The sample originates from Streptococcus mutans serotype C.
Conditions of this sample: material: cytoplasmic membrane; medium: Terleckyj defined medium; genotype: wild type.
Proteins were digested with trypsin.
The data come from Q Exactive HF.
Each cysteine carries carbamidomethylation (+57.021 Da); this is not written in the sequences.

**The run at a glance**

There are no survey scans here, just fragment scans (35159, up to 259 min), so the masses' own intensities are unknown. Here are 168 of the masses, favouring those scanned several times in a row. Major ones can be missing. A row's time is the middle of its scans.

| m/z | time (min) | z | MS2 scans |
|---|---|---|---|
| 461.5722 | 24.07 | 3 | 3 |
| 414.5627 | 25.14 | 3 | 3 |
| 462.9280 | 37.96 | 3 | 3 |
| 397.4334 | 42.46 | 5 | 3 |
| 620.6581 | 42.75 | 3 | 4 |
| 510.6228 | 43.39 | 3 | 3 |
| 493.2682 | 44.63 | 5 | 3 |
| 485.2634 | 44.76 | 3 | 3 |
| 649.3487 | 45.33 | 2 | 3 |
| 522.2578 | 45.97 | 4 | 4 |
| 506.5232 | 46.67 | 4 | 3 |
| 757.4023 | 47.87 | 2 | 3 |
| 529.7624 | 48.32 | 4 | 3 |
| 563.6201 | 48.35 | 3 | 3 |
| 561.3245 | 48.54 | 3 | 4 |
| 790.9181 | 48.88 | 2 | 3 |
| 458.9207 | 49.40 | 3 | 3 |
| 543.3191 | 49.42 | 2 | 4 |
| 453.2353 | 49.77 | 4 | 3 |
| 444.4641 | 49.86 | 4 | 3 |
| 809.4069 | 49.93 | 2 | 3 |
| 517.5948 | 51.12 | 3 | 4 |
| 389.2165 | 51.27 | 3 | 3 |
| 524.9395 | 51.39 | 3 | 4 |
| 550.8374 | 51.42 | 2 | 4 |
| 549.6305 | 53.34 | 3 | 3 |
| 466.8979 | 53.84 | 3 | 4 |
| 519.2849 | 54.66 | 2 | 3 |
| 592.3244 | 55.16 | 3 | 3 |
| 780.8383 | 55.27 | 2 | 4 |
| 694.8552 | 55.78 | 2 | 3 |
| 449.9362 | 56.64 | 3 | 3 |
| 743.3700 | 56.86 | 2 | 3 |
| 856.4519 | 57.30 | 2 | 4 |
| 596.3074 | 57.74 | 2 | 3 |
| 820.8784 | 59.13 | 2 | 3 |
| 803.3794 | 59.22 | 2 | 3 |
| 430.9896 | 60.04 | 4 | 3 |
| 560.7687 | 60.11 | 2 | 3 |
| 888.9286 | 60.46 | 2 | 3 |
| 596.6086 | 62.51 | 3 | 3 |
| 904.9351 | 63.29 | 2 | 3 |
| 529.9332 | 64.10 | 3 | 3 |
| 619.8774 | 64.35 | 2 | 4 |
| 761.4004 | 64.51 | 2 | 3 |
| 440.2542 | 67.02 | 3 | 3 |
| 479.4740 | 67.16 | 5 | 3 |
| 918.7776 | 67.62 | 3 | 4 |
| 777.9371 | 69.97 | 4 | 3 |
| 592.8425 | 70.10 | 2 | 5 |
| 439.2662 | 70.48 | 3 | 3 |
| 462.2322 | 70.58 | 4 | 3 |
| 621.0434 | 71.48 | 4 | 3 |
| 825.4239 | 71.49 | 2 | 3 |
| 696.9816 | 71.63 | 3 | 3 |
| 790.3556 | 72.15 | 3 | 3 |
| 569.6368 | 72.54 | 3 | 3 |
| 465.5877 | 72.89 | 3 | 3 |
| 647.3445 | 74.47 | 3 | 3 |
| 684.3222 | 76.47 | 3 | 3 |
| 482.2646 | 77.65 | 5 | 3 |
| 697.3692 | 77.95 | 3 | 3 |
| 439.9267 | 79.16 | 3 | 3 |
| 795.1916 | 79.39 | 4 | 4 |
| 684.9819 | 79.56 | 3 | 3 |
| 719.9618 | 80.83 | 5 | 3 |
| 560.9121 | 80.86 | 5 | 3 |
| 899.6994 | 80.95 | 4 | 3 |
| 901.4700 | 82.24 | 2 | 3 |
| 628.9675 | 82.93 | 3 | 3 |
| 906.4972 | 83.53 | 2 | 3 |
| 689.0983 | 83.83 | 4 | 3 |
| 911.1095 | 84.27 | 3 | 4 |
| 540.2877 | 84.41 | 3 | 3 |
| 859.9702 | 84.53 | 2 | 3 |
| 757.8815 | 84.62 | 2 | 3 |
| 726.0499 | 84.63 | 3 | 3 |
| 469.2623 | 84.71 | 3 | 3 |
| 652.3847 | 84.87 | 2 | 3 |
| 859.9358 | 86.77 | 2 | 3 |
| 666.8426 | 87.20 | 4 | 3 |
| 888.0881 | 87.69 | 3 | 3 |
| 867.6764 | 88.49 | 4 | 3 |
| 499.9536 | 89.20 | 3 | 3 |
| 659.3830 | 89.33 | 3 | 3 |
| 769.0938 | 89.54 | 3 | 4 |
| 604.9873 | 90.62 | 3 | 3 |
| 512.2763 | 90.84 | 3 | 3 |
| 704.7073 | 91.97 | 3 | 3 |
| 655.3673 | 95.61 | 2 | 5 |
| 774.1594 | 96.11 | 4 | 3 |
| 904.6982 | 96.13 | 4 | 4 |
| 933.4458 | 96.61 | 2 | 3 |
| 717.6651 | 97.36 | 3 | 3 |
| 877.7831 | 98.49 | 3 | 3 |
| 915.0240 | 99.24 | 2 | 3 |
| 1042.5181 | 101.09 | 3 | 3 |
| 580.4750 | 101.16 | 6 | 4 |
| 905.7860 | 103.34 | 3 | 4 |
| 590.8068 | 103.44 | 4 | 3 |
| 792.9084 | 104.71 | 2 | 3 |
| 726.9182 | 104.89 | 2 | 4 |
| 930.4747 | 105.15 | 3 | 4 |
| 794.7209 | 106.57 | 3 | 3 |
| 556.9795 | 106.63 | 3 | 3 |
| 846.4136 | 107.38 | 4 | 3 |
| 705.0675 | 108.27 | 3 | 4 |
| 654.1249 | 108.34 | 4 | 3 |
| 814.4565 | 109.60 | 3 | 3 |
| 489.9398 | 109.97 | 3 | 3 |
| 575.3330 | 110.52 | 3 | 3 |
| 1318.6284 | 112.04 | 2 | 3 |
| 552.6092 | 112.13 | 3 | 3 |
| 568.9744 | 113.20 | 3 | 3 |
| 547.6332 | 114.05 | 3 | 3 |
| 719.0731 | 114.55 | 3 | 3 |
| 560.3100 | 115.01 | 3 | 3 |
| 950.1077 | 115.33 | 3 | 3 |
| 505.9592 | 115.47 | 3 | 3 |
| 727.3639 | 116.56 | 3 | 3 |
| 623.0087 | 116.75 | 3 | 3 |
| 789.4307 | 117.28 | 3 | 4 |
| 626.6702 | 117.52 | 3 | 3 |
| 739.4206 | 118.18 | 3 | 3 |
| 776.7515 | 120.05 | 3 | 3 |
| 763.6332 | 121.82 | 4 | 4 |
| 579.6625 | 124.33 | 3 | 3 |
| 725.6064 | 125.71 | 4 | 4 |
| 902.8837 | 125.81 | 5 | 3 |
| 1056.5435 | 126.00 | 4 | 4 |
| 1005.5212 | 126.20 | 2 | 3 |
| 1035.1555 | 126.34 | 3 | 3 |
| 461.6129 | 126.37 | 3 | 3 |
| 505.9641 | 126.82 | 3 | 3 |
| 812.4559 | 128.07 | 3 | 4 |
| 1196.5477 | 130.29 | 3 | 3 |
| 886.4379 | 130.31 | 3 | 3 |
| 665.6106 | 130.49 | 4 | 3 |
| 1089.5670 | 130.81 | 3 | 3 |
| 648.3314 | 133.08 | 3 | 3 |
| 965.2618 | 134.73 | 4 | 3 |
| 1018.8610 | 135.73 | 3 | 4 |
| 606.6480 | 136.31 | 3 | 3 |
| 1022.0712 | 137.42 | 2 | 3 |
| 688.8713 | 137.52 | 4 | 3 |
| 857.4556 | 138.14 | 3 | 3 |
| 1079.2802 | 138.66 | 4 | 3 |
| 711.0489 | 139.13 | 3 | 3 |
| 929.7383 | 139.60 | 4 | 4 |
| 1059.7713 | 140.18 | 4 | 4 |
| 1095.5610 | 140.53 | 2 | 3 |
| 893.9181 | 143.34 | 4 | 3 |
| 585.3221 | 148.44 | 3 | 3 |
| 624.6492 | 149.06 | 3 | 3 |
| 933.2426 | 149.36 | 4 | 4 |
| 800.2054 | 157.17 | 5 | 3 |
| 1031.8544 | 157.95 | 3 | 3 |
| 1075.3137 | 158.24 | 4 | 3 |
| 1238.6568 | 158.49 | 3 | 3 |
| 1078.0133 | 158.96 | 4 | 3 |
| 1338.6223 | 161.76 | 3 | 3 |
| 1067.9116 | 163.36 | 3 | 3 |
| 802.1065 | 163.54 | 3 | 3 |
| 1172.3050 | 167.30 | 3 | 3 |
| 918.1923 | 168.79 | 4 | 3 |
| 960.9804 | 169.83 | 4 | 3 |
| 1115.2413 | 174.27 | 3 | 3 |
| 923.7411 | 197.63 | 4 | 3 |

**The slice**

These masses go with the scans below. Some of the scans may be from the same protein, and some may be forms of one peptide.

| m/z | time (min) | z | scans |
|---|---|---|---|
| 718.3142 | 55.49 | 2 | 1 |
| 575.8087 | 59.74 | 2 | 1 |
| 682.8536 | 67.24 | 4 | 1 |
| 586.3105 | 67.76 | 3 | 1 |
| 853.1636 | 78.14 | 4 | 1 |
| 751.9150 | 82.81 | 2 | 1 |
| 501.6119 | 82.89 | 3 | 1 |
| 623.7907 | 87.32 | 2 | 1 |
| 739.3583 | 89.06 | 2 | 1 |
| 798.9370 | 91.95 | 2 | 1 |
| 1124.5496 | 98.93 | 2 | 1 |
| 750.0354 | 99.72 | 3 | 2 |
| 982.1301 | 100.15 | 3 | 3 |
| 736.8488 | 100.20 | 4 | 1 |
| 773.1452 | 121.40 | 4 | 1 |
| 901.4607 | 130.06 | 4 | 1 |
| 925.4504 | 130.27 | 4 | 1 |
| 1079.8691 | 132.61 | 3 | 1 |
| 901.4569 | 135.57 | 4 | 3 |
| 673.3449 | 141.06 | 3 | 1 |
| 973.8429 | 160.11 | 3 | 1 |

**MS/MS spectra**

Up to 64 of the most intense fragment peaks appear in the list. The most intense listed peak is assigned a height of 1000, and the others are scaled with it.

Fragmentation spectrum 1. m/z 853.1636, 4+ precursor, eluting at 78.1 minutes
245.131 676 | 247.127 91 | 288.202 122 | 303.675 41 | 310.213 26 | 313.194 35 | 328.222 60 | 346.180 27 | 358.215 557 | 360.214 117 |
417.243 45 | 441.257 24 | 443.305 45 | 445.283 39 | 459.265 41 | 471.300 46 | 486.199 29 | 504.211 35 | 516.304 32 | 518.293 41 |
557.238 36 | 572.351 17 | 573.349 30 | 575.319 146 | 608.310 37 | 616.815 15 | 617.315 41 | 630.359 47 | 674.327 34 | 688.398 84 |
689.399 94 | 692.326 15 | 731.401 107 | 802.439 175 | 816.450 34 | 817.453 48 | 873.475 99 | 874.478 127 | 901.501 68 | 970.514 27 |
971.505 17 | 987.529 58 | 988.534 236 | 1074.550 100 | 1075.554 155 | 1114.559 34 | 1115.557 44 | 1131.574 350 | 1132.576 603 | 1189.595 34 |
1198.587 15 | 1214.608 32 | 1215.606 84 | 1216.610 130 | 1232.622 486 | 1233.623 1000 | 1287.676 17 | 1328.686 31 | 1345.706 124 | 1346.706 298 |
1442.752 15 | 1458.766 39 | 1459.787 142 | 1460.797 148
Fragment matches: -
Top candidate: none found

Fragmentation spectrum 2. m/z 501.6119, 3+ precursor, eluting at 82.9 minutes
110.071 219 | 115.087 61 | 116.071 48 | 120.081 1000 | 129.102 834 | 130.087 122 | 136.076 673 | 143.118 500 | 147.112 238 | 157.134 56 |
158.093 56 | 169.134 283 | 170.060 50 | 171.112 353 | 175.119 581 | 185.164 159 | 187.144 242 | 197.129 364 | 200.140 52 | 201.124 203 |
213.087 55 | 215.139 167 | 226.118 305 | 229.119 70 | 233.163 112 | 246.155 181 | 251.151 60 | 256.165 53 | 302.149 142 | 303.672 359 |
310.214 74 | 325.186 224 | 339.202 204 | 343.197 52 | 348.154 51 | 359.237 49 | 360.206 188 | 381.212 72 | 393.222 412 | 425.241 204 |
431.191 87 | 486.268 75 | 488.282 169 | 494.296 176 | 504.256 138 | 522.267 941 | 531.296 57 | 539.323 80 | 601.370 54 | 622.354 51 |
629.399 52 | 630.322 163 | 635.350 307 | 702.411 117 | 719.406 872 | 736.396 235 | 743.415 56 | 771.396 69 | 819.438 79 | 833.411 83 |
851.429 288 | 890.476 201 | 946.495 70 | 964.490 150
Fragment matches: [(175.119, "y1 +R"), (246.155, "y2 +A"), (393.222, "y3 +F"), (522.267, "y4 +E"), (635.350, "y5 +L"), (736.396, "y6 +T"), (851.429, "y7 +D"), (215.139, "b2 +IT"), (343.197, "b3 +Q"), (539.323, "b5 +PV"), (158.093, "y1-NH3"), (504.256, "y4-H2O"), (833.411, "y7-H2O"), (946.495, "y8-H2O"), (197.129, "b2-H2O"), (325.186, "b3-H2O"), (187.144, "a2"), (310.214, "internal-PVI"), (348.154, "internal-EFA"), (425.241, "internal-PVID"), (120.081, "immonium F")]
Top candidate: ITQPVIDTLEFAR
P(correct): 0.99
From: DNA polymerase III PolC-type (polC, Q8DWE0)
Likely also present: GLIPQLFSK (2+, m/z 501.80): y1 147.112, b2 171.112, y3 381.212, y4 494.296, y5 622.354, y6 719.406

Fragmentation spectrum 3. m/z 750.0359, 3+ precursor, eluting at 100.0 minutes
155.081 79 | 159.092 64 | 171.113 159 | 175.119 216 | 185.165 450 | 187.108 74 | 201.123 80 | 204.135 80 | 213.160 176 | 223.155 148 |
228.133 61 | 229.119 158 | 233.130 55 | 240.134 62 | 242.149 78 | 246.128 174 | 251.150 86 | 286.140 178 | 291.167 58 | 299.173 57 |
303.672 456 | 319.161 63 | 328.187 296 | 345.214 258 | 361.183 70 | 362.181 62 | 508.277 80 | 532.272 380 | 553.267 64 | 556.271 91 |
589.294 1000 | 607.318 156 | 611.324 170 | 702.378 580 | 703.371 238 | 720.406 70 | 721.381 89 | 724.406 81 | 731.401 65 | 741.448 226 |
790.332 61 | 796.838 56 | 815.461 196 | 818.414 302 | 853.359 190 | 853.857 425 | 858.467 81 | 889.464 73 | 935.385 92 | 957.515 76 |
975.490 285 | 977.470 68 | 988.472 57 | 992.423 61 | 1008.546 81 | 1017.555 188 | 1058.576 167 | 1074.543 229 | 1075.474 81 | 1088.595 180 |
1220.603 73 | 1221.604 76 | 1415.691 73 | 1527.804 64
Fragment matches: [(204.135, "y2 +GK"), (291.167, "y3 +S"), (532.272, "y6 +PSG"), (589.294, "y7 +G"), (702.378, "y8 +I"), (815.461, "y9 +I"), (975.490, "y10 +C"), (171.113, "b2 +GI"), (286.140, "b3 +D"), (1075.474, "b10"), (187.108, "y2-NH3"), (328.187, "internal-IDV")]
Top candidate: GIDVQFNEGDVVCIIGPSGSGK
P(correct): 0.99
From: Amino acid ABC transporter ATP-binding protein (IGS65_004090, A0AAX1K593)

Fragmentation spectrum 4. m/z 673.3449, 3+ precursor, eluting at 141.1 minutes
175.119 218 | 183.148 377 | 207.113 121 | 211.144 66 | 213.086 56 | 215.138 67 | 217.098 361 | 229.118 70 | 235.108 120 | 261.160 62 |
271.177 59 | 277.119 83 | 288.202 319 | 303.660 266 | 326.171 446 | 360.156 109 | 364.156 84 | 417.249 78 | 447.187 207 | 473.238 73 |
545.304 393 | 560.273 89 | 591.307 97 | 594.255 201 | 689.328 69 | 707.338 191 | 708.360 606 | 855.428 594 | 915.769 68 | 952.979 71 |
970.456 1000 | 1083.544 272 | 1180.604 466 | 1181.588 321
Fragment matches: [(175.119, "y1 +R"), (288.202, "y2 +L"), (417.249, "y3 +E"), (545.304, "y4 +Q"), (708.360, "y5 +Y"), (855.428, "y6 +F"), (970.456, "y7 +D"), (1083.544, "y8 +I"), (1180.604, "y9 +P"), (235.108, "b2 +FS"), (271.177, "y2-NH3"), (217.098, "b2-H2O"), (594.255, "b5-H2O"), (707.338, "b6-H2O"), (207.113, "a2"), (183.148, "internal-LP-CO"), (211.144, "internal-LP"), (215.138, "internal-TI"), (229.118, "internal-ID"), (277.119, "internal-FE"), (326.171, "internal-PID"), (473.238, "internal-PIDF")]
Top candidate: FSFETILPIDFYQELR
P(correct): 0.99
From: DNA polymerase III PolC-type (polC, Q8DWE0)

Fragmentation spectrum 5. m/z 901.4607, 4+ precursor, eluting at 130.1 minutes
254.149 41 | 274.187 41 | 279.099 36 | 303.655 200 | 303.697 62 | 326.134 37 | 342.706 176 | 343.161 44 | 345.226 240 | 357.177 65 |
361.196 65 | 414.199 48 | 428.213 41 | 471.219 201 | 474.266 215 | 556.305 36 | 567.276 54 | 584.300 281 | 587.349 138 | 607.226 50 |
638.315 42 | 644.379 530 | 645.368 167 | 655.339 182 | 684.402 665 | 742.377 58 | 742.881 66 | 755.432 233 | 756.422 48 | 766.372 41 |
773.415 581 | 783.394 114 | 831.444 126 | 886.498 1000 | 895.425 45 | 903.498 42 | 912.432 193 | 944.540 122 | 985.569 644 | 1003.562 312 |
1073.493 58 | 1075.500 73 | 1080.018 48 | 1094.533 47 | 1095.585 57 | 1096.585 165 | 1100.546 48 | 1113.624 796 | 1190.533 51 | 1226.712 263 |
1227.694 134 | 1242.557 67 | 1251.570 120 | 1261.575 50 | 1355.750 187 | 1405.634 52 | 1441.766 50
Fragment matches: [(345.226, "y3 +LGR"), (474.266, "y4 +E"), (587.349, "y5 +I"), (684.402, "y6 +P"), (342.706, "y6(2+)"), (755.432, "y7 +A"), (1003.562, "y9 +TF"), (357.177, "b3 +ENI"), (414.199, "b4 +G"), (1080.018, "b18(2+)"), (1242.557, "b21-NH3(2+)"), (343.161, "internal-LDN")]
Top candidate: ENIGM(ox)VFQHFNLFPHMTVLDNVTFAPIELGR
P(correct): 0.45
Close rivals: ENIGMVFQHFNLFPHM(ox)TVLDNVTFAPIELGR (0.45)
The fragments leave the site open.
From: Amino acid ABC transporter ATP-binding protein (IGS65_004090, A0AAX1K593)

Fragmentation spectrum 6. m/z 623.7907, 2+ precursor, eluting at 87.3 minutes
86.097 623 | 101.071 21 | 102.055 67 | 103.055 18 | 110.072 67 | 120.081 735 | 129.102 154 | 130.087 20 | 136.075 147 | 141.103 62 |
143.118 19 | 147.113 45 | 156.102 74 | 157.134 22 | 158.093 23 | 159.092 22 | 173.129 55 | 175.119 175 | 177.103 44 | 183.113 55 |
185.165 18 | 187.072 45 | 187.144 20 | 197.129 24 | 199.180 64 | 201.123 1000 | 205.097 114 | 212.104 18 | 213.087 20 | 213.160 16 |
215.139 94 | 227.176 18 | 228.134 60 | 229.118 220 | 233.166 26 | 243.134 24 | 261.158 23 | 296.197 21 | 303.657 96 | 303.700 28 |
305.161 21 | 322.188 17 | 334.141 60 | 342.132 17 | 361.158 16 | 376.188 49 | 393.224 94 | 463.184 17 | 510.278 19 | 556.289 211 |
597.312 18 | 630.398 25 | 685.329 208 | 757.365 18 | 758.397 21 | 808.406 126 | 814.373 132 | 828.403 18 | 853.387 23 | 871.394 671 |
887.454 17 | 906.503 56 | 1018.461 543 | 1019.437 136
Fragment matches: [(175.119, "y1 +R"), (322.188, "y2 +F"), (393.224, "y3 +A"), (556.289, "y4 +Y"), (685.329, "y5 +E"), (814.373, "y6 +E"), (871.394, "y7 +G"), (1018.461, "y8 +F"), (229.118, "b2 +DI"), (376.188, "b3 +F"), (158.093, "y1-NH3"), (305.161, "y2-NH3"), (853.387, "y7-H2O"), (201.123, "a2"), (177.103, "internal-FG-CO"), (187.072, "internal-GE"), (205.097, "internal-FG"), (233.166, "internal-IF-CO"), (261.158, "internal-IF"), (334.141, "internal-FGE"), (463.184, "internal-FGEE"), (86.097, "immonium L/I"), (102.055, "immonium E"), (120.081, "immonium F"), (136.075, "immonium Y")]
Top candidate: DIFGEEYAFR
P(correct): 0.99
From: DNA polymerase III PolC-type (polC, Q8DWE0)

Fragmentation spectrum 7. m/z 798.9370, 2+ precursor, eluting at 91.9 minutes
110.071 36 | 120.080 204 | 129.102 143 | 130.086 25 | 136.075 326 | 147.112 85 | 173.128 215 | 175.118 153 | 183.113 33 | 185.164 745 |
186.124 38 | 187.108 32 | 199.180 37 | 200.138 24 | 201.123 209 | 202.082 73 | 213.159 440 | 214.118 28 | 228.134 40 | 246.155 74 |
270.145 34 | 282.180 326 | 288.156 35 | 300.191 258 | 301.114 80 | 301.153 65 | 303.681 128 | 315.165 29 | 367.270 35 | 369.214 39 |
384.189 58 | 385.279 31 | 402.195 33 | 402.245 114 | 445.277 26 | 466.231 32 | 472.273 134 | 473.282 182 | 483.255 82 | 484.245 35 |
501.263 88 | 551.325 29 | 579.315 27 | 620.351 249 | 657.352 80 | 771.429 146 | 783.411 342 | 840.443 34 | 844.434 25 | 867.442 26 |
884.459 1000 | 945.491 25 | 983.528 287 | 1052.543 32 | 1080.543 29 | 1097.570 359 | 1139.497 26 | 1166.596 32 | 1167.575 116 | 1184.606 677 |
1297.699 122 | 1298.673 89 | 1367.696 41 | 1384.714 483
Fragment matches: [(175.118, "y1 +R"), (246.155, "y2 +A"), (402.245, "y4 +GV"), (473.282, "y5 +A"), (620.351, "y6 +F"), (783.411, "y7 +Y"), (884.459, "y8 +T"), (983.528, "y9 +V"), (1097.570, "y10 +N"), (1184.606, "y11 +S"), (1384.714, "y13 +SL"), (213.159, "b2 +LV"), (300.191, "b3 +S"), (1080.543, "y10-NH3"), (1166.596, "y11-H2O"), (1167.575, "y11-NH3"), (1367.696, "y13-NH3"), (282.180, "b3-H2O"), (185.164, "a2"), (173.128, "internal-SL-CO"), (183.113, "internal-SL-H2O"), (186.124, "internal-NV-CO"), (187.108, "internal-VS"), (201.123, "internal-SL"), (202.082, "internal-SN"), (214.118, "internal-NV"), (228.134, "internal-AGV"), (270.145, "internal-SLS-H2O"), (288.156, "internal-SLS"), (315.165, "internal-LSN"), (402.195, "internal-SLSN"), (120.080, "immonium F"), (136.075, "immonium Y")]
Top candidate: LVSLSNVTYFAGVAR
P(correct): 0.99
From: DNA polymerase III PolC-type (polC, Q8DWE0)

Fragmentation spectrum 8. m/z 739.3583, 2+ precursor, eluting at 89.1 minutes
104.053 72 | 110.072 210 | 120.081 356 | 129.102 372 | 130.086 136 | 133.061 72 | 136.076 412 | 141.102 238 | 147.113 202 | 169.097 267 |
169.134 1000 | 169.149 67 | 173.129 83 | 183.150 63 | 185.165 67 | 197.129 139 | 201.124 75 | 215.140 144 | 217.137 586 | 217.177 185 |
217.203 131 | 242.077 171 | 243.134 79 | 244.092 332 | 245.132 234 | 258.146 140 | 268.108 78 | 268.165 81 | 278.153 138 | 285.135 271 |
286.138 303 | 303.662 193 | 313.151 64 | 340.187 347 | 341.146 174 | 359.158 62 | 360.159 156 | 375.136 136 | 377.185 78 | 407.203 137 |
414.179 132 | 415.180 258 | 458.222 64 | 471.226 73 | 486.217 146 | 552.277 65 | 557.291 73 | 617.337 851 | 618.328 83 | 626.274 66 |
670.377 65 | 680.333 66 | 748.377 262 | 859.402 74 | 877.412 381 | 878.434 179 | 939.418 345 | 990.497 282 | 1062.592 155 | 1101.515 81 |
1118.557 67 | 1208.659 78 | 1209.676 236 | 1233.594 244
Fragment matches: [(147.113, "y1 +K"), (278.153, "y2 +M"), (407.203, "y3 +E"), (617.337, "y5 +PL"), (748.377, "y6 +M"), (877.412, "y7 +E"), (990.497, "y8 +I"), (1118.557, "y9 +Q"), (1233.594, "y10 +D"), (245.132, "b2 +LM"), (360.159, "b3 +D"), (129.102, "y1-H2O"), (130.086, "y1-NH3"), (859.402, "y7-H2O"), (1101.515, "y9-NH3"), (217.137, "a2"), (340.187, "internal-PLE"), (375.136, "internal-MDQ"), (471.226, "internal-IEMP"), (486.217, "internal-DQIE"), (104.053, "immonium M")]
Top candidate: LMDQIEMPLEMK
P(correct): 0.99
From: DNA polymerase III PolC-type (polC, Q8DWE0)

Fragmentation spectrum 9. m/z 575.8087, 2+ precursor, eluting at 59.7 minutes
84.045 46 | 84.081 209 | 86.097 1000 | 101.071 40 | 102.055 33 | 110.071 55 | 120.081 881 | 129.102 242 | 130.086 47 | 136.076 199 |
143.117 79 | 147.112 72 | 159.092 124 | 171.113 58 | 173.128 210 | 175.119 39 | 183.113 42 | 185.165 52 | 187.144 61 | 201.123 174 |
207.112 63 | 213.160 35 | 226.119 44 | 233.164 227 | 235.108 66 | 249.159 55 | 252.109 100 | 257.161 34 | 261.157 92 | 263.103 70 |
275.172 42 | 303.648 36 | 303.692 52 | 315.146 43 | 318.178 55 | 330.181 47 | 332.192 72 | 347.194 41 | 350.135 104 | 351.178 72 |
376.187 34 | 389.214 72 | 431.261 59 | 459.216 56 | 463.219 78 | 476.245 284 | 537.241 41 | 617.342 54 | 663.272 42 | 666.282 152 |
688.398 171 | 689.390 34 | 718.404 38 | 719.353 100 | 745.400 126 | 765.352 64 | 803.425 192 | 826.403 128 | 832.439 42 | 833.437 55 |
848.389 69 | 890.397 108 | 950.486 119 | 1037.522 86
Fragment matches: [(147.112, "y1 +K"), (275.172, "y2 +Q"), (389.214, "y3 +N"), (476.245, "y4 +S"), (688.398, "y6 +IV"), (803.425, "y7 +D"), (950.486, "y8 +F"), (1037.522, "y9 +S"), (201.123, "b2 +LS"), (463.219, "b4 +FD"), (129.102, "y1-H2O"), (130.086, "y1-NH3"), (257.161, "y2-H2O"), (459.216, "y4-NH3"), (183.113, "b2-H2O"), (330.181, "b3-H2O"), (173.128, "a2"), (185.165, "internal-IV-CO"), (207.112, "internal-SF-CO"), (213.160, "internal-IV"), (235.108, "internal-SF"), (263.103, "internal-FD"), (350.135, "internal-SFD"), (376.187, "internal-FDI"), (84.045, "immonium Q-NH3"), (84.081, "immonium K-NH3"), (86.097, "immonium L/I"), (101.071, "immonium Q"), (120.081, "immonium F")]
Top candidate: LSFDIVSNQK
P(correct): 0.99
From: DNA polymerase III PolC-type (polC, Q8DWE0)
Likely also present: NHVGEEVTIGAWVANK (3+, m/z 575.30): b2 252.109, y2 261.157, y3 332.192, b3 351.178, y4 431.261, b5 537.241, y5 617.342, b6 666.282, y7 745.400, b7 765.352

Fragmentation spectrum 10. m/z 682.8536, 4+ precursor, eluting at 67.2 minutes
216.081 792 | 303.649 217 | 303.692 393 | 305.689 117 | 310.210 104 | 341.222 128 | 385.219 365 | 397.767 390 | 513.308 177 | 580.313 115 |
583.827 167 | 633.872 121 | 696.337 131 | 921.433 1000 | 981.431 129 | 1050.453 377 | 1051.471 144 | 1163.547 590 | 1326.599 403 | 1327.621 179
Fragment matches: [(580.313, "y4"), (921.433, "y7 +PED"), (1050.453, "y8 +E"), (1163.547, "y9 +L"), (1326.599, "y10 +Y"), (385.219, "b3 +RLD"), (513.308, "b4 +K"), (305.689, "b5(2+) +P"), (583.827, "b11(2+)"), (310.210, "internal-PVL")]
Top candidate: RLDKPVLATGDVHYLEPEDEIYR
P(correct): 0.90
From: DNA polymerase III PolC-type (polC, Q8DWE0)

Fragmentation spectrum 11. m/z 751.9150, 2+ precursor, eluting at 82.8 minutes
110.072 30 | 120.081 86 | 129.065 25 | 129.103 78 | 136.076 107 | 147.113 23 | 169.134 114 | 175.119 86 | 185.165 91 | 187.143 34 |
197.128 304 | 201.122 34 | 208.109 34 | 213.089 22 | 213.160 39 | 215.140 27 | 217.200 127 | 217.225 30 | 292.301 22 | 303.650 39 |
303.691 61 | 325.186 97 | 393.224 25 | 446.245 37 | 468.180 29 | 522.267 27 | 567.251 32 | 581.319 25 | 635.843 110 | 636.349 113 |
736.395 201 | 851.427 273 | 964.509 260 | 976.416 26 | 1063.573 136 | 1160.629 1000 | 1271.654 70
The same neutral mass as scan 2, in a different charge state and at about the same time. Recurring here: scan 2's b2, y1, y3, y4, y6 and y7.
Fragment matches: [(175.119, "y1 +R"), (393.224, "y3 +FA"), (522.267, "y4 +E"), (736.395, "y6 +TL"), (851.427, "y7 +D"), (964.509, "y8 +I"), (1063.573, "y9 +V"), (1160.629, "y10 +P"), (215.140, "b2 +IT"), (1271.654, "y11-NH3"), (635.843, "y11-H2O(2+)"), (197.128, "b2-H2O"), (325.186, "b3-H2O"), (187.143, "a2"), (185.165, "internal-VI-CO"), (213.160, "internal-VI"), (120.081, "immonium F"), (636.349, "y11-H2O(2+) M+1")]
Top candidate: ITQPVIDTLEFAR
P(correct): 0.99
From: DNA polymerase III PolC-type (polC, Q8DWE0)

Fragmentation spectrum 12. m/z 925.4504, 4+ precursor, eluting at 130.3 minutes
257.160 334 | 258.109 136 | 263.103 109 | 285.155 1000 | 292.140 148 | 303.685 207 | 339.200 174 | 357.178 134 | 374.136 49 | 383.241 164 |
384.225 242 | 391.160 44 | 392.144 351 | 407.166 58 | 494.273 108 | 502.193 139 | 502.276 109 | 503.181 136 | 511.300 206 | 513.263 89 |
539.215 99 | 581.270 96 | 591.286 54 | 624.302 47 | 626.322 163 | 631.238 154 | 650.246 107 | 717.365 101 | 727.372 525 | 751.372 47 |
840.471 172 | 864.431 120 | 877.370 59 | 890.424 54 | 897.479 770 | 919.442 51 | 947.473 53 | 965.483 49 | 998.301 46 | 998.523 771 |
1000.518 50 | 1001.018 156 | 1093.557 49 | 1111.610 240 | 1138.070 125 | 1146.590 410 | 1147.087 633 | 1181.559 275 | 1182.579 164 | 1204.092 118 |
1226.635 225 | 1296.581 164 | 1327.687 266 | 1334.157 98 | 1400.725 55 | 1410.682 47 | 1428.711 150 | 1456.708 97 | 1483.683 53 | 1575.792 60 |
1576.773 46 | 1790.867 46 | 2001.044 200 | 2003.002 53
Fragment matches: [(383.241, "y3 +HVK"), (511.300, "y4 +Q"), (626.322, "y5 +D"), (727.372, "y6 +T"), (840.471, "y7 +I"), (897.479, "y8 +G"), (998.523, "y9 +T"), (1111.610, "y10 +L"), (1226.635, "y11 +D"), (1327.687, "y12 +T"), (1428.711, "y13 +T"), (1575.792, "y14 +F"), (1790.867, "y16 +SQ"), (2001.044, "y18 +PL"), (1001.018, "y18(2+)"), (1146.590, "y21(2+) +PGH"), (1204.092, "y22(2+) +D"), (1334.157, "y24(2+) +FI"), (285.155, "b3 +GNI"), (384.225, "b4 +V"), (513.263, "b5 +E"), (494.273, "y4-NH3"), (1138.070, "y21-NH3(2+)"), (624.302, "b6-NH3"), (257.160, "a3"), (258.109, "internal-EQ"), (263.103, "internal-FD"), (292.140, "internal-PGH"), (357.178, "internal-VEQ"), (374.136, "internal-FDE-H2O"), (391.160, "internal-QFD"), (392.144, "internal-FDE"), (407.166, "internal-DPGH"), (502.276, "internal-PGHPL"), (539.215, "internal-FDEF"), (1147.087, "y21(2+) M+1")]
Top candidate: GNIVEQFDEFIDPGHPLSQFTTDLTGITDQHVK
P(correct): 0.99
From: DNA polymerase III PolC-type (polC, Q8DWE0)

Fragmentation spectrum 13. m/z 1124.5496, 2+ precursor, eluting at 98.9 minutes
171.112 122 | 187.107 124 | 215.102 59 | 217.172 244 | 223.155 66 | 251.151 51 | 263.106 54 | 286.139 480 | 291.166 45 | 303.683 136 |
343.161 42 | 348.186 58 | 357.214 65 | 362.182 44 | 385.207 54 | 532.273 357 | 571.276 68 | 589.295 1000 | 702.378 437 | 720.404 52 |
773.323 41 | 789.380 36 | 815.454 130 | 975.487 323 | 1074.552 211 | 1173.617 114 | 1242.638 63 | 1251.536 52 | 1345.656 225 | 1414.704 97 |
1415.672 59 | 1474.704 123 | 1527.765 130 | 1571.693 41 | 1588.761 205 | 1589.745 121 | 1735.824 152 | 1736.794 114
Same neutral mass as scan 3, in a different charge state. Recurring here: scan 3's b2, b3, y3, y6, y7, y8, y9 and y10.
Fragment matches: [(291.166, "y3 +SGK"), (348.186, "y4 +G"), (532.273, "y6 +PS"), (589.295, "y7 +G"), (702.378, "y8 +I"), (815.454, "y9 +I"), (975.487, "y10 +C"), (1074.552, "y11 +V"), (1173.617, "y12 +V"), (1345.656, "y14 +GD"), (1474.704, "y15 +E"), (1588.761, "y16 +N"), (1735.824, "y17 +F"), (171.112, "b2 +GI"), (286.139, "b3 +D"), (385.207, "b4 +V"), (187.107, "y2-NH3"), (571.276, "y7-H2O"), (357.214, "a4"), (215.102, "internal-DV"), (343.161, "internal-DVQ")]
Top candidate: GIDVQFNEGDVVCIIGPSGSGK
P(correct): 0.99
From: Amino acid ABC transporter ATP-binding protein (IGS65_004090, A0AAX1K593)

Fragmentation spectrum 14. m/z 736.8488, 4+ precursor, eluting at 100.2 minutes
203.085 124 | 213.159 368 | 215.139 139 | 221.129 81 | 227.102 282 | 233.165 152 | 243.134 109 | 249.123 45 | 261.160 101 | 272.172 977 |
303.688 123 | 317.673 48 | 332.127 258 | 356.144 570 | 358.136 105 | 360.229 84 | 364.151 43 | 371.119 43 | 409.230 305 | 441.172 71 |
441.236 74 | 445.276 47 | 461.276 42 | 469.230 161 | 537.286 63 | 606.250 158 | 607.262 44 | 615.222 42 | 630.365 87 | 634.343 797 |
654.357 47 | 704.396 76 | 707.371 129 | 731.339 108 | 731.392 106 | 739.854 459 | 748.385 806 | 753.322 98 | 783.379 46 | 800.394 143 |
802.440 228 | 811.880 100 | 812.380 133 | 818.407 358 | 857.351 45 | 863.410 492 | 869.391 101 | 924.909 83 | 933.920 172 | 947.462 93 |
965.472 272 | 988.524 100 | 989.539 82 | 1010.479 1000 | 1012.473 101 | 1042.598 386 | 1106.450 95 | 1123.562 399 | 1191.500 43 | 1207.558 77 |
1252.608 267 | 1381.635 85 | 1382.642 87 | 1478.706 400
Fragment matches: [(272.172, "y2 +PR"), (409.230, "y3 +H"), (537.286, "y4 +Q"), (634.343, "y5 +P"), (317.673, "y5(2+)"), (748.385, "y6 +N"), (863.410, "y7 +D"), (1010.479, "y8 +F"), (1123.562, "y9 +I"), (1252.608, "y10 +E"), (1381.635, "y11 +E"), (1478.706, "y12 +P"), (739.854, "y12(2+)"), (783.379, "y13(2+) +S"), (811.880, "y14(2+) +G"), (869.391, "y15(2+) +D"), (933.920, "y16(2+) +E"), (213.159, "b2 +VI"), (360.229, "b3 +F"), (461.276, "b4 +T"), (818.407, "b8"), (965.472, "b9 +F"), (731.339, "y12-NH3(2+)"), (924.909, "y16-H2O(2+)"), (800.394, "b8-H2O"), (947.462, "b9-H2O"), (215.139, "internal-LE-CO"), (221.129, "internal-FT-CO"), (227.102, "internal-PE"), (233.165, "internal-IF-CO"), (243.134, "internal-LE"), (249.123, "internal-FT"), (261.160, "internal-IF"), (356.144, "internal-PEE"), (358.136, "internal-DGGQ"), (364.151, "internal-FTD"), (469.230, "internal-PEEI"), (812.380, "y14(2+) M+1"), (1382.642, "y11 M+1")]
Top candidate: VIFTDGGQFLEDGSPEEIFDNPQHPR
P(correct): 0.99
From: Amino acid ABC transporter ATP-binding protein (IGS65_004090, A0AAX1K593)

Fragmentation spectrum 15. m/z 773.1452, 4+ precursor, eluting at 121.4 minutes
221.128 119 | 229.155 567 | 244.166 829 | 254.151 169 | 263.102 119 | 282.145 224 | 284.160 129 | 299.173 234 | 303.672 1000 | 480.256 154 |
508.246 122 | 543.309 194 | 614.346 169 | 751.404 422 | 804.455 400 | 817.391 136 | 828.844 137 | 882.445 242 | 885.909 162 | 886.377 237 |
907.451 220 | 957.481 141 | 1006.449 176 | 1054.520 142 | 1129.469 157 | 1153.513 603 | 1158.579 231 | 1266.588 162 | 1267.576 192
Fragment matches: [(244.166, "y2 +PK"), (543.309, "y5 +GLE"), (614.346, "y6 +A"), (751.404, "y7 +H"), (882.445, "y8 +M"), (1158.579, "y10 +YL"), (299.173, "b3 +QGI"), (282.145, "b3-NH3"), (907.451, "b17-H2O(2+)"), (957.481, "b18-NH3(2+)")]
Top candidate: QGIATLSTVIGCRDDIMVYLMHAGLEPK picked at isotope +1
P(correct): 0.85
Close rivals: something else (0.15)
From: DNA polymerase III PolC-type (polC, Q8DWE0)

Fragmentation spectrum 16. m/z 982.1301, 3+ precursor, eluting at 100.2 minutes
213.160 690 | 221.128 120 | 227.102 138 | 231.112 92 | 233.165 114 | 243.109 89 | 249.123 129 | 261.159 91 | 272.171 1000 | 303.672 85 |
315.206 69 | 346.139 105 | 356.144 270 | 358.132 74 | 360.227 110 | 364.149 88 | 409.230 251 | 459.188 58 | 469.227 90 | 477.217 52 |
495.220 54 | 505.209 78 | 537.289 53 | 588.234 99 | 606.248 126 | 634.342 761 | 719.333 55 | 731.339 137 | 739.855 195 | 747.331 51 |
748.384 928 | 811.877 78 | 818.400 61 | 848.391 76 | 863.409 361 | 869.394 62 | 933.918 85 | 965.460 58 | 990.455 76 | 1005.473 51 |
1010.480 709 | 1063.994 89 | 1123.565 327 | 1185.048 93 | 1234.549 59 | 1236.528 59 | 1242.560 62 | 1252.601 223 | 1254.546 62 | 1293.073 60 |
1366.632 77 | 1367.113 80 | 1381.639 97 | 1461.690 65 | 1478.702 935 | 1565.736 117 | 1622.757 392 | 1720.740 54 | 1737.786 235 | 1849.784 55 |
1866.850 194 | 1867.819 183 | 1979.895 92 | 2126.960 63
Same neutral mass as scan 14, at another charge and at about the same time. Recurring here: scan 14's y9, y10, y11, y12, y12(2+), y14(2+), y15(2+) and y16(2+).
Fragment matches: [(272.171, "y2 +PR"), (409.230, "y3 +H"), (537.289, "y4 +Q"), (634.342, "y5 +P"), (748.384, "y6 +N"), (863.409, "y7 +D"), (1010.480, "y8 +F"), (1123.565, "y9 +I"), (1252.601, "y10 +E"), (1381.639, "y11 +E"), (1478.702, "y12 +P"), (739.855, "y12(2+)"), (1565.736, "y13 +S"), (1622.757, "y14 +G"), (811.877, "y14(2+)"), (1737.786, "y15 +D"), (869.394, "y15(2+)"), (1866.850, "y16 +E"), (933.918, "y16(2+)"), (1979.895, "y17 +L"), (990.455, "y17(2+)"), (2126.960, "y18 +F"), (1063.994, "y18(2+)"), (1185.048, "y21(2+) +GGQ"), (1242.560, "y22(2+) +D"), (1293.073, "y23(2+) +T"), (1366.632, "y24(2+) +F"), (213.160, "b2 +VI"), (360.227, "b3 +F"), (818.400, "b8"), (965.460, "b9 +F"), (1461.690, "y12-NH3"), (731.339, "y12-NH3(2+)"), (1720.740, "y15-NH3"), (1849.784, "y16-NH3"), (221.128, "internal-FT-CO"), (227.102, "internal-PE"), (231.112, "internal-FT-H2O"), (233.165, "internal-IF-CO"), (243.109, "internal-GGQ"), (249.123, "internal-FT"), (261.159, "internal-IF"), (346.139, "internal-FTD-H2O"), (356.144, "internal-PEE"), (364.149, "internal-FTD"), (469.227, "internal-PEEI"), (477.217, "internal-NPQH")]
Top candidate: VIFTDGGQFLEDGSPEEIFDNPQHPR
P(correct): 0.99
From: Amino acid ABC transporter ATP-binding protein (IGS65_004090, A0AAX1K593)

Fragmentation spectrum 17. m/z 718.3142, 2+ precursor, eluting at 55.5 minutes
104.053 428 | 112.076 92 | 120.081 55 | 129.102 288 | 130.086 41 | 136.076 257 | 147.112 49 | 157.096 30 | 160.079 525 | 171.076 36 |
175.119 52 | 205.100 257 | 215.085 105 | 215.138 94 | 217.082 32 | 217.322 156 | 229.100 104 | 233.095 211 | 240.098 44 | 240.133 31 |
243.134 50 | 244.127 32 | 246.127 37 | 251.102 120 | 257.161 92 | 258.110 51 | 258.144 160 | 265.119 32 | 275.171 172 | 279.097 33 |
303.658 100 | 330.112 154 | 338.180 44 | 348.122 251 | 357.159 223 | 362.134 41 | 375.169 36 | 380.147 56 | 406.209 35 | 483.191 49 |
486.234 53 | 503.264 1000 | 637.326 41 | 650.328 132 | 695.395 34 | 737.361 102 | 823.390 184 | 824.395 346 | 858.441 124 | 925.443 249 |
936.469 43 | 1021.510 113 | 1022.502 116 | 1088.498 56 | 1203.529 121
Fragment matches: [(147.112, "y1 +K"), (275.171, "y2 +Q"), (406.209, "y3 +M"), (503.264, "y4 +P"), (650.328, "y5 +F"), (737.361, "y6 +S"), (824.395, "y7 +S"), (925.443, "y8 +T"), (1088.498, "y9 +Y"), (1203.529, "y10 +D"), (233.095, "b2 +MT"), (348.122, "b3 +D"), (129.102, "y1-H2O"), (130.086, "y1-NH3"), (257.161, "y2-H2O"), (258.144, "y2-NH3"), (486.234, "y4-NH3"), (215.085, "b2-H2O"), (330.112, "b3-H2O"), (205.100, "a2"), (217.082, "internal-TD"), (229.100, "internal-PM"), (251.102, "internal-DY-CO"), (265.119, "internal-YT"), (279.097, "internal-DY"), (357.159, "internal-PMQ"), (362.134, "internal-TDY-H2O"), (380.147, "internal-TDY"), (104.053, "immonium M"), (120.081, "immonium F"), (136.076, "immonium Y")]
Top candidate: MTDYTSSFPMQK
P(correct): 0.99
From: DNA polymerase III PolC-type (polC, Q8DWE0)

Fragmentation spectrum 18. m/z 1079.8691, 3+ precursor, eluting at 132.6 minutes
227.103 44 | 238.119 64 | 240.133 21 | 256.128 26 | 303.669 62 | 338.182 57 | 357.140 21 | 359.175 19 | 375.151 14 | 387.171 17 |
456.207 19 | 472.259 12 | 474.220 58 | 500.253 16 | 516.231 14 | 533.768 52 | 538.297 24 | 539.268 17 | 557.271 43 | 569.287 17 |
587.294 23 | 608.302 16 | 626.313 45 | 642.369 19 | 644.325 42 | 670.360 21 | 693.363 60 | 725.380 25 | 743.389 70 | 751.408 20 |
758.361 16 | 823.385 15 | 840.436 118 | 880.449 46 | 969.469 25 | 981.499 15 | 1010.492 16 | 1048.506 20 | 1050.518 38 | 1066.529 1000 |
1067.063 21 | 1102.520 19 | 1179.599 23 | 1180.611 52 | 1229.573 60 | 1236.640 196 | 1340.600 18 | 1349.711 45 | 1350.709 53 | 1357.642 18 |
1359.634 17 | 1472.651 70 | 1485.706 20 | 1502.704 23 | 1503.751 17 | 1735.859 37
Fragment matches: [(693.363, "y6"), (840.436, "y7 +F"), (969.469, "y8 +E"), (1066.529, "y9 +P"), (533.768, "y9(2+)"), (1179.599, "y10 +I"), (1236.640, "y11 +G"), (1349.711, "y12 +L"), (1735.859, "y16"), (375.151, "b4"), (474.220, "b5 +V"), (587.294, "b6 +L"), (644.325, "b7 +G"), (743.389, "b8 +V"), (1102.520, "b11 +TEE"), (1502.704, "b15"), (338.182, "y6-H2O(2+)"), (1048.506, "y9-H2O"), (357.140, "b4-H2O"), (456.207, "b5-H2O"), (569.287, "b6-H2O"), (626.313, "b7-H2O"), (725.380, "b8-H2O"), (227.103, "internal-PE"), (238.119, "internal-GTP-H2O"), (256.128, "internal-GTP"), (359.175, "internal-GMLG"), (387.171, "internal-PTGM"), (500.253, "internal-PTGML"), (557.271, "internal-PTGMLG"), (1350.709, "y12 M+1")]
Top candidate: SGTEVLGVTEEEIGTPTGMLGIPEFGTNFVR
P(correct): 0.90
From: DNA polymerase III PolC-type (polC, Q8DWE0)

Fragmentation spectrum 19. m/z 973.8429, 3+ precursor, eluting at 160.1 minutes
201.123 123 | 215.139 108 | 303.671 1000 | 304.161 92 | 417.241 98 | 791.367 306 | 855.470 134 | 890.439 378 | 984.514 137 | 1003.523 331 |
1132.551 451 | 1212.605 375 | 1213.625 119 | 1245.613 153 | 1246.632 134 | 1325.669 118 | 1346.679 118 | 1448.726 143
Fragment matches: [(304.161, "y2 +ER"), (417.241, "y3 +L"), (791.367, "y6 +NEM"), (890.439, "y7 +V"), (1003.523, "y8 +I"), (1132.551, "y9 +E"), (1346.679, "y11 +TL"), (855.470, "b8"), (984.514, "b9 +E"), (1212.605, "b11 +ID"), (215.139, "internal-TL")]
Top candidate: KINQASNVEIDLFTTLEIVNEMLER
P(correct): 0.90
From: DNA polymerase III PolC-type (polC, Q8DWE0)

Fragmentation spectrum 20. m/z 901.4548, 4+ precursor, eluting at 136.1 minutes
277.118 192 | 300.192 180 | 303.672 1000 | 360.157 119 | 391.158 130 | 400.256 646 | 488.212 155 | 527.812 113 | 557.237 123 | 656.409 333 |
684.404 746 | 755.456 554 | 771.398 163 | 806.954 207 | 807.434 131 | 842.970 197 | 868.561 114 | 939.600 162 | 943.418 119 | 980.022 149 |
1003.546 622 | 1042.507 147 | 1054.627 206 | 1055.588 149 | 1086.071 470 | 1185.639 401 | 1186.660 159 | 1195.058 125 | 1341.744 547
Fragment matches: [(400.256, "y4"), (656.409, "y6 +KQ"), (868.561, "y8 +IV"), (939.600, "y9 +A"), (1054.627, "y10 +D"), (527.812, "y10(2+)"), (1341.744, "y13 +GVM"), (806.954, "y16(2+) +GTI"), (1086.071, "y21(2+)"), (300.192, "b3 +TVV"), (360.157, "internal-PDF"), (391.158, "internal-FEN"), (488.212, "internal-FENP")]
Top candidate: TVVWNGPMGVFENPDFQAGTIGVMDAIVKQPGVK picked at isotope +1
P(correct): 0.90
From: Phosphoglycerate kinase (pgk, Q8DVV2)

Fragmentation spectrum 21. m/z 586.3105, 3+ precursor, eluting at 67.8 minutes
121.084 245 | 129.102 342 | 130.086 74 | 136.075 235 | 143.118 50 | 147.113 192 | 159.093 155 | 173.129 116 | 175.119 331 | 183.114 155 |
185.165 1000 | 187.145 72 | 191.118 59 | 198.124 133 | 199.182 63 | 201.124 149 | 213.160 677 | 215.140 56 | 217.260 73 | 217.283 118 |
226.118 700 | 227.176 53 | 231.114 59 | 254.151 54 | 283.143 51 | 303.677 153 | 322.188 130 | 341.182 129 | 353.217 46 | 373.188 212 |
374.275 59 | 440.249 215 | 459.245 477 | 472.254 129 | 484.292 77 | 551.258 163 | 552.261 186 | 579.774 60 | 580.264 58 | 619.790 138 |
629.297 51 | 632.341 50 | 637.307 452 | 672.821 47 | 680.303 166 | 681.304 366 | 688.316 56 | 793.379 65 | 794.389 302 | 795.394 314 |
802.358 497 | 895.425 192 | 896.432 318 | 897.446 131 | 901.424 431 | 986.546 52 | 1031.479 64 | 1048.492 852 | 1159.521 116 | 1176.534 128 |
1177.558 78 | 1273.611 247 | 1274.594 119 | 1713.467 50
Fragment matches: [(175.119, "y1 +R"), (322.188, "y2 +F"), (459.245, "y3 +H"), (688.316, "y5 +ND"), (802.358, "y6 +N"), (901.424, "y7 +V"), (1048.492, "y8 +F"), (1273.611, "y10 +PQ"), (637.307, "y10(2+)"), (672.821, "y11(2+) +A"), (213.160, "b2 +VL"), (1031.479, "y8-NH3"), (1159.521, "y9-NH3"), (579.774, "y9-H2O(2+)"), (580.264, "y9-NH3(2+)"), (185.165, "a2"), (173.129, "internal-IS-CO"), (183.114, "internal-IS-H2O"), (198.124, "internal-PQ-CO"), (199.182, "internal-LI-CO"), (201.124, "internal-IS"), (226.118, "internal-PQ"), (227.176, "internal-LI"), (373.188, "internal-PQF"), (472.254, "internal-PQFV")]
Top candidate: VLISAPQFVNNDHFR
P(correct): 0.99
From: DNA polymerase III PolC-type (polC, Q8DWE0)

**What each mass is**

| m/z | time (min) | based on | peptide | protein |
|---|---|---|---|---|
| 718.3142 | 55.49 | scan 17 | MTDYTSSFPMQK | polC |
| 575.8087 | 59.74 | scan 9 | LSFDIVSNQK | polC |
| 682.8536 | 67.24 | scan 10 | RLDKPVLATGDVHYLEPEDEIYR | polC |
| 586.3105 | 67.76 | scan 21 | VLISAPQFVNNDHFR | polC |
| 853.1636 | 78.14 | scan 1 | unknown | - |
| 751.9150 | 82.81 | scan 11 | ITQPVIDTLEFAR | polC |
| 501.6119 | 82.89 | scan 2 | ITQPVIDTLEFAR | polC |
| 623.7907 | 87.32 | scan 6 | DIFGEEYAFR | polC |
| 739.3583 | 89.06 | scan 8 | LMDQIEMPLEMK | polC |
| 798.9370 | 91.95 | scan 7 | LVSLSNVTYFAGVAR | polC |
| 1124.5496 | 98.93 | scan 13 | GIDVQFNEGDVVCIIGPSGSGK | Amino acid ABC transporter ATP-binding protein (A0AAX1K593) |
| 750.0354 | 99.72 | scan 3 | GIDVQFNEGDVVCIIGPSGSGK | Amino acid ABC transporter ATP-binding protein (A0AAX1K593) |
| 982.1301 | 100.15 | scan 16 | VIFTDGGQFLEDGSPEEIFDNPQHPR | Amino acid ABC transporter ATP-binding protein (A0AAX1K593) |
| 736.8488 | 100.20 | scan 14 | VIFTDGGQFLEDGSPEEIFDNPQHPR | Amino acid ABC transporter ATP-binding protein (A0AAX1K593) |
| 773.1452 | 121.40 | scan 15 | QGIATLSTVIGCRDDIMVYLMHAGLEPK picked at isotope +1 | polC |
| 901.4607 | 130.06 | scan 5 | ENIGM(ox)VFQHFNLFPHMTVLDNVTFAPIELGR (site uncertain) | Amino acid ABC transporter ATP-binding protein (A0AAX1K593) |
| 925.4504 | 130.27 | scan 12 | GNIVEQFDEFIDPGHPLSQFTTDLTGITDQHVK | polC |
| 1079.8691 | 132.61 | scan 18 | SGTEVLGVTEEEIGTPTGMLGIPEFGTNFVR | polC |
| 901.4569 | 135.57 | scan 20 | TVVWNGPMGVFENPDFQAGTIGVMDAIVKQPGVK picked at isotope +1 | pgk |
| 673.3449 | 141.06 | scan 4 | FSFETILPIDFYQELR | polC |
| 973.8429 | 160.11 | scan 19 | KINQASNVEIDLFTTLEIVNEMLER | polC |

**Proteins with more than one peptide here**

- Scans 2, 4, 6, 7, 8, 9, 10, 11, 12, 15, 17, 18, 19 and 21: 13 peptides of DNA polymerase III PolC-type (polC, Q8DWE0). These scans cover residues 8-19, 45-60, 124-138, 157-166, 267-278, 453-485, 530-542, 634-648, 730-752, 1001-1010, 1143-1173, 1210-1237 and 1348-1372 of its 1465 residues.
- Scans 3, 5, 13, 14 and 16: 3 peptides of Amino acid ABC transporter ATP-binding protein (IGS65_004090, A0AAX1K593). These scans cover residues 23-44, 81-111 and 210-235 of its 246 residues.